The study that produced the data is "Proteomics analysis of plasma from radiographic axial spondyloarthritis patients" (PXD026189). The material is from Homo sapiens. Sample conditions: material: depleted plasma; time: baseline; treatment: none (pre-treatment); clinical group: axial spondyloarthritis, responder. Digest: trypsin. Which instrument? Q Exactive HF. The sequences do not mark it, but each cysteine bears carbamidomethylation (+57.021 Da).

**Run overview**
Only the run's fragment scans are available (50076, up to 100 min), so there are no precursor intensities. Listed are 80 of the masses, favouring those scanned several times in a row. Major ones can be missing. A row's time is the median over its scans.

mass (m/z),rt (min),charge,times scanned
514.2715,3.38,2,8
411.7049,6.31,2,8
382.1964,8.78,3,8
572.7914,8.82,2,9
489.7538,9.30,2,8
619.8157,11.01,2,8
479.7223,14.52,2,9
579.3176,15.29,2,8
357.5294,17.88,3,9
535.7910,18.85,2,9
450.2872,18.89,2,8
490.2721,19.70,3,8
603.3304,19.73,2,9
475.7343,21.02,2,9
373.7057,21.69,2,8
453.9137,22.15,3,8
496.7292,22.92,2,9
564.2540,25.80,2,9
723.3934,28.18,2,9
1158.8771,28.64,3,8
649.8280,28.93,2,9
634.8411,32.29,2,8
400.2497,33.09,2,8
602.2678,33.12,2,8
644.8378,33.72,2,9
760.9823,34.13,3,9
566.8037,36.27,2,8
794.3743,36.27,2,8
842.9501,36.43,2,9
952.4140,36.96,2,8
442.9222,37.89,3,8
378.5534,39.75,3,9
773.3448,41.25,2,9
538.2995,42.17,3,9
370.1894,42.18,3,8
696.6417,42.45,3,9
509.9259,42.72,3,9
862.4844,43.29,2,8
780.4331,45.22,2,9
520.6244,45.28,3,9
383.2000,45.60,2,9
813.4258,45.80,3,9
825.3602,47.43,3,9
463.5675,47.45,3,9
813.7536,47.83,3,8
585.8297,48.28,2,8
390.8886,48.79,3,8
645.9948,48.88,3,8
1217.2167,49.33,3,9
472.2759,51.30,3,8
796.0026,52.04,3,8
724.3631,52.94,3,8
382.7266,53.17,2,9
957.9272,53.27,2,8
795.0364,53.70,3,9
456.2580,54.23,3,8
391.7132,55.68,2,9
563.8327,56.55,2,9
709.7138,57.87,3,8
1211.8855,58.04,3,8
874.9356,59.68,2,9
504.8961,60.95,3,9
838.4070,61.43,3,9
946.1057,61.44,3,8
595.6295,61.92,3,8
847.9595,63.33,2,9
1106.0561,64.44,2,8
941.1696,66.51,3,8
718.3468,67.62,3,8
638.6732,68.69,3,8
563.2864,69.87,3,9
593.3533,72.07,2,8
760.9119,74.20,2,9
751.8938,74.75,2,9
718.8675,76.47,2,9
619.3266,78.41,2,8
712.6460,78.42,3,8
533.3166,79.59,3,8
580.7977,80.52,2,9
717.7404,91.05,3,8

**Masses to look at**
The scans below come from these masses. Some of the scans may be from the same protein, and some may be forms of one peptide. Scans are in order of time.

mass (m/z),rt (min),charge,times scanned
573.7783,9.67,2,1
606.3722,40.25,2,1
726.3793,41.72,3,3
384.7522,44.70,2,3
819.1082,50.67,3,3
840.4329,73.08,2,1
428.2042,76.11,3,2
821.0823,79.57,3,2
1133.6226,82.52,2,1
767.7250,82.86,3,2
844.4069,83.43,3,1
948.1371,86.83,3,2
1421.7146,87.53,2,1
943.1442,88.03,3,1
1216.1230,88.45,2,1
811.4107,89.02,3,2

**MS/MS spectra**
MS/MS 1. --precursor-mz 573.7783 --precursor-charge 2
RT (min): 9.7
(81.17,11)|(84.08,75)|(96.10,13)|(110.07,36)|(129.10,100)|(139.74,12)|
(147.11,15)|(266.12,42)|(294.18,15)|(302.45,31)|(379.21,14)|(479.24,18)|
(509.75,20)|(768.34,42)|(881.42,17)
Peak assignments: y1+ at 147.11, y5+ at 479.24, y7+ at 768.34, y8+ at 881.42, y9++ at 509.75, b3+ at 266.12, b4+ at 379.21, y1-H2O+ at 129.10, imm K-NH3 at 84.08, imm H at 110.07
Interpretation: AGHIAW[Dioxidation]TSSGK (85%) / something else (15%)

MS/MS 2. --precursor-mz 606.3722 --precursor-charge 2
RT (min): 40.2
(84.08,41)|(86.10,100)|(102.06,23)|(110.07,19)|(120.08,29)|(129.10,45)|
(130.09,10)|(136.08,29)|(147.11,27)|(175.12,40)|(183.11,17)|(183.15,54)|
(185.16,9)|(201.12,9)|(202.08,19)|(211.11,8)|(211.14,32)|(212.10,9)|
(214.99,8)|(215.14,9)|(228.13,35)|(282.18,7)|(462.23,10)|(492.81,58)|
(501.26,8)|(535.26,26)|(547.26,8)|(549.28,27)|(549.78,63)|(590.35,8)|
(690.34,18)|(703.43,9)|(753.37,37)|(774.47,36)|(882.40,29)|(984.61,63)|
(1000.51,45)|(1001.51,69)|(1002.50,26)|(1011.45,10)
Peak assignments: y1+ at 147.11, y5+ at 590.35, y6+ at 703.43, y7+ at 774.47, y9+ at 984.61, y9++ at 492.81, b2+ at 228.13, y1-H2O+ at 129.10, y1-NH3+ at 130.09, b2-NH3+ at 211.11, internal PLA at 282.18, imm K-NH3 at 84.08, imm L/I at 86.10, imm E at 102.06
Interpretation: INPLALKESVK (99%)

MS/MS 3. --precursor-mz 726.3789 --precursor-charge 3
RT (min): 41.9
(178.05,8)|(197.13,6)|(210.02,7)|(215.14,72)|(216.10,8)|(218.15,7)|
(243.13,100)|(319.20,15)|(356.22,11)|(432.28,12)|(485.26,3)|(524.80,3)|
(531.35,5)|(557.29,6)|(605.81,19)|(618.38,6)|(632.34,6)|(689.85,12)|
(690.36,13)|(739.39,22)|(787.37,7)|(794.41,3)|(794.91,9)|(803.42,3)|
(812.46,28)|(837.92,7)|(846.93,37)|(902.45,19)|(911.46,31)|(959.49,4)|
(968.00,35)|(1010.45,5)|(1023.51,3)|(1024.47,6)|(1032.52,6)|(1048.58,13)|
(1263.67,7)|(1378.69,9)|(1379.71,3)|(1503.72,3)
Peak assignments: y2+ at 218.15, y3+ at 319.20, y4+ at 432.28, y5+ at 531.35, y6+ at 618.38, y8+ at 812.46, y10+ at 1048.58, y10++ at 524.80, y12+ at 1263.67, y12++ at 632.34, y13+ at 1378.69, y13++ at 689.85, y14++ at 739.39, y15++ at 803.42, y16++ at 846.93, y17++ at 911.46, y18++ at 968.00, y19++ at 1032.52, b2+ at 243.13, b3+ at 356.22, b4+ at 485.26, y15-H2O++ at 794.41, y15-NH3++ at 794.91, y16-H2O++ at 837.92, y17-H2O++ at 902.45, y18-NH3++ at 959.49, y19-H2O++ at 1023.51, a2+ at 215.14, internal SQ at 216.10, y13++ 13C at 690.36
Interpretation: LEIQ[Deamidated]SQVDSQHVGHSVLTAK (99%)

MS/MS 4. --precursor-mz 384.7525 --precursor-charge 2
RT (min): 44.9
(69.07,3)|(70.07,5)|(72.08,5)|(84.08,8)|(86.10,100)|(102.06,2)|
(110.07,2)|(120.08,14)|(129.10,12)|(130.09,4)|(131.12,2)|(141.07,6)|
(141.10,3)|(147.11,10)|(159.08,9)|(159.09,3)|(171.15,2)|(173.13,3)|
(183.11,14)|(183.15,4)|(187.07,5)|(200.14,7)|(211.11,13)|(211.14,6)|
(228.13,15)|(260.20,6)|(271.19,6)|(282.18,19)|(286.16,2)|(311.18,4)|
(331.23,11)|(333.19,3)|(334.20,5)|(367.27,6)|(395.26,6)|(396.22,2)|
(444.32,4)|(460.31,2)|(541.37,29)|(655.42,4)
Compared with scan 2, the neutral mass is about 443.24 Da lighter. Recurring here: scan 2's b2+ and y1+. Shifted by that mass, divided by the ion's charge: scan 2's y6+ to 260.20 (y2+ here), y7+ to 331.23 (y3+ here), y9+ to 541.37 (y5+ here), y9++ to 271.19 (y5++ here).
Peak assignments: y1+ at 147.11, y2+ at 260.20, y3+ at 331.23, y4+ at 444.32, y5+ at 541.37, y5++ at 271.19, y6+ at 655.42, b2+ at 228.13, y1-H2O+ at 129.10, y1-NH3+ at 130.09, b2-NH3+ at 211.11, a2+ at 200.14, internal PL-CO at 183.15, internal PL at 211.14, internal PLA at 282.18, internal PLAL at 395.26, internal NPLA at 396.22, imm P at 70.07, imm K-NH3 at 84.08, imm L/I at 86.10
Interpretation: INPLALK (99%)

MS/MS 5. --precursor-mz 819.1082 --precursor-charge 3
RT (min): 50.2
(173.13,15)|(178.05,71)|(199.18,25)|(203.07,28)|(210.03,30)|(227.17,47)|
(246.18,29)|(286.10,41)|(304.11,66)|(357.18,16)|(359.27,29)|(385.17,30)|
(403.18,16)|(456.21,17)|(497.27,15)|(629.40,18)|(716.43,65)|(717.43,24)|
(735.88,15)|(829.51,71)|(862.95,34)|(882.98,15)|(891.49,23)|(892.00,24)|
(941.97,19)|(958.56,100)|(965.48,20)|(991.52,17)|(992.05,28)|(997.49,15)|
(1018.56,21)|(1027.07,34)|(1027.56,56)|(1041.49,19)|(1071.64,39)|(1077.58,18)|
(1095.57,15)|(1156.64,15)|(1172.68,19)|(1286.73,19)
Peak assignments: y2+ at 246.18, y3+ at 359.27, y6+ at 629.40, y7+ at 716.43, y8+ at 829.51, y9+ at 958.56, y10+ at 1071.64, y11+ at 1172.68, y12+ at 1286.73, y16++ at 891.49, y19++ at 1027.07, b2+ at 203.07, b3+ at 304.11, b4+ at 403.18, b10+ at 1041.49, y16-NH3++ at 882.98, y19-NH3++ at 1018.56, b3-H2O+ at 286.10, b4-H2O+ at 385.17, b5-H2O+ at 456.21, y19++ 13C at 1027.56
Interpretation: SN[Deamidated]TVASLHTEKNTLELSNGVIVK (98%)

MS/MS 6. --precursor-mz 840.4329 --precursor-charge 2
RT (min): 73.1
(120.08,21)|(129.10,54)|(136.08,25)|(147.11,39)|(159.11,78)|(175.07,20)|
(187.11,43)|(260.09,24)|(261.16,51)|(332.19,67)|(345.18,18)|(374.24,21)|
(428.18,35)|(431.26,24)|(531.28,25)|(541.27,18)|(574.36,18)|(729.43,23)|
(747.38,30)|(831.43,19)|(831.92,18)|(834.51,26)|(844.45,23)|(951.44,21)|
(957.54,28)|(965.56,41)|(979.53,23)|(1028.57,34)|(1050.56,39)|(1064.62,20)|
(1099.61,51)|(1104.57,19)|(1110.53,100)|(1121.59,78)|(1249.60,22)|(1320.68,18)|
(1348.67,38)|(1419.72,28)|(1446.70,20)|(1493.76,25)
Peak assignments: no assignments
Interpretation: not identified

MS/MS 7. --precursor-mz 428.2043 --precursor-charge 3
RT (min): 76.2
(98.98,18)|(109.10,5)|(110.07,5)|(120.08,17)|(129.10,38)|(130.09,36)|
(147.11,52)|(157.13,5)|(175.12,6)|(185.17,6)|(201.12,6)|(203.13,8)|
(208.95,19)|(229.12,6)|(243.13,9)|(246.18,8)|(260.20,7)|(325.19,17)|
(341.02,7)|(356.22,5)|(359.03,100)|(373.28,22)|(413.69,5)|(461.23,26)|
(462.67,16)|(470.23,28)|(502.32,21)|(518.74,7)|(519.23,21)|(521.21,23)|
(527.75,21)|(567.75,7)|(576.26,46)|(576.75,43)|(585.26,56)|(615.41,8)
Peak assignments: y1+ at 147.11, y2+ at 246.18, y7++ at 470.23, y8++ at 527.75, y9++ at 585.26, b2+ at 229.12, y1-H2O+ at 129.10, y1-NH3+ at 130.09, y7-H2O++ at 461.23, y8-H2O++ at 518.74, y9-H2O++ at 576.26, y9-NH3++ at 576.75, a2+ at 201.12
Interpretation: IDDIWNLEVK + a calcium ion in place of two protons (+37.947 Da) (site open) (90%)

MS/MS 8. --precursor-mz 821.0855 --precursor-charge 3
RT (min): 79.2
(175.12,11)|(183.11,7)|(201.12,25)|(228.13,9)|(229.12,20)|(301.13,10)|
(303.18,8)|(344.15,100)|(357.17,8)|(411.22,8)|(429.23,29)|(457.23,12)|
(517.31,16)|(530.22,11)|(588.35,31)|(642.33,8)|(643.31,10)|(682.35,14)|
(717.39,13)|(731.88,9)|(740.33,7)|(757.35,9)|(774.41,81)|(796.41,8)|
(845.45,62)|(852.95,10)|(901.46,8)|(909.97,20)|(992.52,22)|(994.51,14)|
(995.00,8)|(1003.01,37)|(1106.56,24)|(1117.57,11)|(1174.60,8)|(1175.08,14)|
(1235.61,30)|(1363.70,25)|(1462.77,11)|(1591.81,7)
Peak assignments: y1+ at 175.12, y2+ at 303.18, y4+ at 517.31, y5+ at 588.35, y6+ at 717.39, y7+ at 774.41, y8+ at 845.45, y9+ at 992.52, y10+ at 1106.56, y11+ at 1235.61, y12+ at 1363.70, y12++ at 682.35, y13+ at 1462.77, y13++ at 731.88, y14+ at 1591.81, y14++ at 796.41, y15++ at 852.95, y16++ at 909.97, y17++ at 1003.01, b2+ at 229.12, b3+ at 344.15, b4+ at 457.23, b5+ at 643.31, b6+ at 757.35, y16-NH3++ at 901.46, y17-NH3++ at 994.51, b6-NH3+ at 740.33, a2+ at 201.12, a4+ at 429.23, internal NL at 228.13, internal WN at 301.13, internal NLE at 357.17, internal DDIW at 530.22
Interpretation: IDDIWNLEVKENFAGEATLQR (99%)

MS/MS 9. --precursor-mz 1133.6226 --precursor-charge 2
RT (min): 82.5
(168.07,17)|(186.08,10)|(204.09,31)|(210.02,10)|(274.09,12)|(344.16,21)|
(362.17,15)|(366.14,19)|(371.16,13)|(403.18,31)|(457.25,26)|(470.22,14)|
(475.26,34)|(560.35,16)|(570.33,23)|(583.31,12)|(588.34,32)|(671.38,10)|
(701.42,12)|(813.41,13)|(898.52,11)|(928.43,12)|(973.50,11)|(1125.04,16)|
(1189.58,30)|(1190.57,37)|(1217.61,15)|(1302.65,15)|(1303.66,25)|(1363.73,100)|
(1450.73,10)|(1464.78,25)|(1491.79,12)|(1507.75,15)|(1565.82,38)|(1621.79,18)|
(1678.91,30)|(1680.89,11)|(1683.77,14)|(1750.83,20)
Peak assignments: y6+ at 813.41, y11+ at 1363.73, y12+ at 1464.78, y13+ at 1565.82, y14+ at 1678.91, b4+ at 475.26, b5+ at 588.34, b6+ at 701.42, b4-H2O+ at 457.25, b5-H2O+ at 570.33, a5+ at 560.35, internal PYT-H2O at 344.16, internal PYT at 362.17
Interpretation: LPYTIITTPPLKDFSLW[Trp->Kynurenin]EK (35%) / something else (65%)

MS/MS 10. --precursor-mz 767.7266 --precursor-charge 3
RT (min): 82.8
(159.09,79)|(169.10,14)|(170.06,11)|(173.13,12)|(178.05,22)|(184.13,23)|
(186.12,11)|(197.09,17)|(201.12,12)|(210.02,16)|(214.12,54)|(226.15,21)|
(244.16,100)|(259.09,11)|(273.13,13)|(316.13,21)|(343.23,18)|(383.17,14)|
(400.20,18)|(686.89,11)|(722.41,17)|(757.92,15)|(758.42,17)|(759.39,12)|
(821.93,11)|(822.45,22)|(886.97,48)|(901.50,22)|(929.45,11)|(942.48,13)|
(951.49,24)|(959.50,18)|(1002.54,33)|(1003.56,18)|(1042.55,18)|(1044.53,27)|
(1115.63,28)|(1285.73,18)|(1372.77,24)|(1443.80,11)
Peak assignments: y2+ at 244.16, y3+ at 343.23, y8+ at 901.50, y9+ at 1002.54, y10+ at 1115.63, y12+ at 1285.73, y13+ at 1372.77, y13++ at 686.89, y14+ at 1443.80, y14++ at 722.41, y15++ at 757.92, y16++ at 822.45, y17++ at 886.97, y18++ at 951.49, y19++ at 1044.53, b2+ at 214.12, b3+ at 400.20, y2-H2O+ at 226.15, y18-H2O++ at 942.48, b2-NH3+ at 197.09, b3-NH3+ at 383.17, a2+ at 186.12, internal SL-CO at 173.13, internal SL at 201.12, internal EE at 259.09, internal WE at 316.13, imm W at 159.09, y15++ 13C at 758.42
Interpretation: VNWEEEAASGLLTSLKDN[Deamidated]VPK (95%)

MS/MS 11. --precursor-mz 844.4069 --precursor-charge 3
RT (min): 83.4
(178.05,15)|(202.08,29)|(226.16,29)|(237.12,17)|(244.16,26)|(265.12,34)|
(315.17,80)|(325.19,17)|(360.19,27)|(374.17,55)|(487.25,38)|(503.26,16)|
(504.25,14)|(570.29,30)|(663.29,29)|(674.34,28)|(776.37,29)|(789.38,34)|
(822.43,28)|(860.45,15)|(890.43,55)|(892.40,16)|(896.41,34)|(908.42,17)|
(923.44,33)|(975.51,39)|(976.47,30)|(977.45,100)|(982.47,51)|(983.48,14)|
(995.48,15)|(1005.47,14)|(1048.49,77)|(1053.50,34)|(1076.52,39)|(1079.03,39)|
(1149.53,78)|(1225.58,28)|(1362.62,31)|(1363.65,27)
Peak assignments: y6+ at 674.34, y7+ at 789.38, y8+ at 890.43, y9+ at 977.45, y10+ at 1048.49, y11+ at 1149.53, b2+ at 202.08, b3+ at 315.17, b8+ at 896.41, internal Q[Deamidated]PF at 374.17, internal PFEI at 487.25
Interpretation: NSLFFSAQ[Deamidated]PFEITASTN[Deamidated]NEGNLK (45%) / NSLFFSAQPFEITASTN[Deamidated]NEGNLK via the M+1 peak (35%) / something else (20%)

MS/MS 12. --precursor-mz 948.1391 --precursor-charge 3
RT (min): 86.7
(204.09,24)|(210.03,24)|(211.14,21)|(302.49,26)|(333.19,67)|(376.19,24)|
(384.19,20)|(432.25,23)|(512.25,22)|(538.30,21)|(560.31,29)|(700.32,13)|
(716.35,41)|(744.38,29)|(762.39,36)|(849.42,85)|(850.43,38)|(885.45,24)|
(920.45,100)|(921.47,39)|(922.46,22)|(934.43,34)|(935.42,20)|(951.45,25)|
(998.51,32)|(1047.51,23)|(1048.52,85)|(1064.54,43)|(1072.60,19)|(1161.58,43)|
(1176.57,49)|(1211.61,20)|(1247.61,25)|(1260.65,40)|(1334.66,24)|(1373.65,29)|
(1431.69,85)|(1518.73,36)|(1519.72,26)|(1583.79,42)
Peak assignments: y3+ at 333.19, y4+ at 432.25, y5+ at 560.31, y6+ at 762.39, y7+ at 849.42, y8+ at 920.45, y9+ at 1048.52, y10+ at 1176.57, y11+ at 1247.61, y12+ at 1334.66, y13+ at 1431.69, y13++ at 716.35, y14+ at 1518.73, b3+ at 376.19, b8+ at 951.45, b9+ at 1064.54, b10+ at 1211.61, y6-H2O+ at 744.38, b6-NH3+ at 700.32, b8-NH3+ at 934.43, b9-NH3+ at 1047.51, internal PSAQ at 384.19, internal PSAQQ at 512.25
Interpretation: IDFLNNYALFLSPSAQQASW[Oxidation]QVSAR (90%)

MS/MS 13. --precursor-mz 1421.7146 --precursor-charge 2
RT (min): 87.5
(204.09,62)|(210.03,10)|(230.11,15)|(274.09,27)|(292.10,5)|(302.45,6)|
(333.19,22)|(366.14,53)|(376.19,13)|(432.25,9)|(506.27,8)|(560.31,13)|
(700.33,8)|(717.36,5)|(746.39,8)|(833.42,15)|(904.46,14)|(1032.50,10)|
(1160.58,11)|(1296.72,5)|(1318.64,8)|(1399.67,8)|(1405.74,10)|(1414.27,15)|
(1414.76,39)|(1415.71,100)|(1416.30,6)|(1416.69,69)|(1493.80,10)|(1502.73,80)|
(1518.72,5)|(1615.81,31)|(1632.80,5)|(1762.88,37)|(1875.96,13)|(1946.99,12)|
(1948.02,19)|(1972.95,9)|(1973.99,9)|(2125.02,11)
Peak assignments: no assignments
Interpretation: unknown

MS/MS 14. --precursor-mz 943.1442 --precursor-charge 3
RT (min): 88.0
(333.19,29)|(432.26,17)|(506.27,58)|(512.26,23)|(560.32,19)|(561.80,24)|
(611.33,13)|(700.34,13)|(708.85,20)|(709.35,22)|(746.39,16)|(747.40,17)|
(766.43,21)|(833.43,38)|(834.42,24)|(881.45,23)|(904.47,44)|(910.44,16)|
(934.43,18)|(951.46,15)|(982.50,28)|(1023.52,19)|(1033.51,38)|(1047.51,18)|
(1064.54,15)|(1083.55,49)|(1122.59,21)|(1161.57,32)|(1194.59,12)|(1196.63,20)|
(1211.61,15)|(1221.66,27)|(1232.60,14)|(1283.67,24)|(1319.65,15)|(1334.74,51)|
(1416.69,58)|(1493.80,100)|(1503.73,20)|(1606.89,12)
Relative to scan 12, the neutral mass is about 14.98 Da lighter. Shared peaks include scan 12's b8+, b9+, b10+, y3+, y4+ and y5+. Moved by the same mass: scan 12's y9+ to 1033.51, y10+ to 1161.57, y11+ to 1232.60, y12+ to 1319.65, y13+ to 1416.69.
Peak assignments: y3+ at 333.19, y4+ at 432.26, y5+ at 560.32, y6+ at 746.39, y7+ at 833.43, y8+ at 904.47, y9+ at 1033.51, y10+ at 1161.57, y11+ at 1232.60, y12+ at 1319.65, y13+ at 1416.69, y13++ at 708.85, y14+ at 1503.73, b8+ at 951.46, b9+ at 1064.54, b10+ at 1211.61, b6-NH3+ at 700.34, b8-NH3+ at 934.43, b9-NH3+ at 1047.51, b10-NH3+ at 1194.59, y13++ 13C at 709.35
Interpretation: IDFLNNYALFLSPSAQQ[Deamidated]ASWQVSAR (98%)

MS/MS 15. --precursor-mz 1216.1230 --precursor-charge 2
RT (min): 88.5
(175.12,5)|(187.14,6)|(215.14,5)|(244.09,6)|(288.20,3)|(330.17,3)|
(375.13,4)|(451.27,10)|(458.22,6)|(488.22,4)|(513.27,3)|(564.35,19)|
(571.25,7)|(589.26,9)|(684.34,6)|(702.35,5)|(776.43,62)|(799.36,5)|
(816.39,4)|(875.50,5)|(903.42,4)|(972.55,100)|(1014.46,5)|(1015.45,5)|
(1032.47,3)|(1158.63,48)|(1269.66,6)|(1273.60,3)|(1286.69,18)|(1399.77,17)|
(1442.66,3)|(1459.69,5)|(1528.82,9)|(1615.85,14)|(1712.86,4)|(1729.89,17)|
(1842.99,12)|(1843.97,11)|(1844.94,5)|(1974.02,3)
Peak assignments: y1+ at 175.12, y2+ at 288.20, y3+ at 451.27, y4+ at 564.35, y6+ at 776.43, y7+ at 875.50, y8+ at 972.55, y9+ at 1158.63, y10+ at 1286.69, y11+ at 1399.77, y12+ at 1528.82, y13+ at 1615.85, y14+ at 1729.89, y15+ at 1842.99, y16+ at 1974.02, b2+ at 215.14, b3+ at 330.17, b4+ at 458.22, b5+ at 589.26, b6+ at 702.35, b7+ at 816.39, b8+ at 903.42, b9+ at 1032.47, b11+ at 1273.60, b12+ at 1459.69, y10-NH3+ at 1269.66, y14-NH3+ at 1712.86, b5-H2O+ at 571.25, b6-H2O+ at 684.34, b7-NH3+ at 799.36, b9-H2O+ at 1014.46, b9-NH3+ at 1015.45, b12-NH3+ at 1442.66, a2+ at 187.14, internal DQ at 244.09, internal DQM at 375.13, internal IDQM at 488.22
Interpretation: TIDQMLNSELQWPVPDIYLR (99%)

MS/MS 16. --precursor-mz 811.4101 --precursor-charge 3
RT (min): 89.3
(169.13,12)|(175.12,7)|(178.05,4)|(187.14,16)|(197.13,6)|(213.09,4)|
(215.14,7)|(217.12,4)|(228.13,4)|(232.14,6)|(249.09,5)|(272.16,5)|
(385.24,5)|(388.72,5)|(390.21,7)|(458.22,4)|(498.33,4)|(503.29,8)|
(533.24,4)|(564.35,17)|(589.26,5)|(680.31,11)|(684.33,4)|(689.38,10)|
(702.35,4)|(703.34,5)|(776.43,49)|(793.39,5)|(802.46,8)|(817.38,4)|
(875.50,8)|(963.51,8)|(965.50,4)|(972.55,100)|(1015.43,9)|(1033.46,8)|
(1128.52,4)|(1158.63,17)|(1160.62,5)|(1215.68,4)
Compared with scan 15, this peptide measures about 0.98 Da heavier. Shared peaks include that scan's b5+, b6+, y1+, y4+, y6+, y7+, y8+ and y9+. Shifted by that mass: scan 15's b7+ to 817.38, b9+ to 1033.46.
Peak assignments: y1+ at 175.12, y4+ at 564.35, y6+ at 776.43, y6++ at 388.72, y7+ at 875.50, y8+ at 972.55, y9+ at 1158.63, b2+ at 215.14, b4+ at 458.22, b5+ at 589.26, b6+ at 702.35, b7+ at 817.38, b9+ at 1033.46, b2-H2O+ at 197.13, b6-H2O+ at 684.33, b9-H2O+ at 1015.43, b10-H2O+ at 1128.52, a2+ at 187.14, internal PD at 213.09
Interpretation: TIDQMLN[Deamidated]SELQWPVPDIYLR (98%)

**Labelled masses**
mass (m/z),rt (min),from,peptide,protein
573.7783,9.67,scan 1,AGHIAW[Dioxidation]TSSGK,APOB
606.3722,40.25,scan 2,INPLALKESVK,APOB
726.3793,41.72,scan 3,LEIQ[Deamidated]SQVDSQHVGHSVLTAK,APOB
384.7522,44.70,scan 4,INPLALK,APOB
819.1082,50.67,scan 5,SN[Deamidated]TVASLHTEKNTLELSNGVIVK,APOB
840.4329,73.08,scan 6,unknown,-
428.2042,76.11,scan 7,IDDIWNLEVK with a calcium ion in place of two protons (+37.947 Da) (unlocalised),APOB
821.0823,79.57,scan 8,IDDIWNLEVKENFAGEATLQR,APOB
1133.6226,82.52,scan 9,LPYTIITTPPLKDFSLW[Trp->Kynurenin]EK (only a guess),"APOB, if the peptide is right"
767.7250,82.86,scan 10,VNWEEEAASGLLTSLKDN[Deamidated]VPK,APOB
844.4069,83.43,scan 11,NSLFFSAQ[Deamidated]PFEITASTN[Deamidated]NEGNLK (only a guess),"APOB, if the peptide is right"
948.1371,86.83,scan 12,IDFLNNYALFLSPSAQQASW[Oxidation]QVSAR,APOB
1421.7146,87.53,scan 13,unknown,-
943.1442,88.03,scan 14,IDFLNNYALFLSPSAQQ[Deamidated]ASWQVSAR,APOB
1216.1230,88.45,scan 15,TIDQMLNSELQWPVPDIYLR,APOB
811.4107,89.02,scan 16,TIDQMLN[Deamidated]SELQWPVPDIYLR,APOB

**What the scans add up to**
- Scans 1, 2, 3, 4, 5, 7, 8, 10, 12, 14, 15 and 16: 10 peptides of Apolipoprotein B-100 (APOB, P04114). These scans cover residues 2675-2694, 2819-2829, 2854-2876, 2916-2926, 2986-3005, 3068-3092, 3538-3558 and 4056-4076 of its 4563 residues. Scans 9 and 11 may belong here too.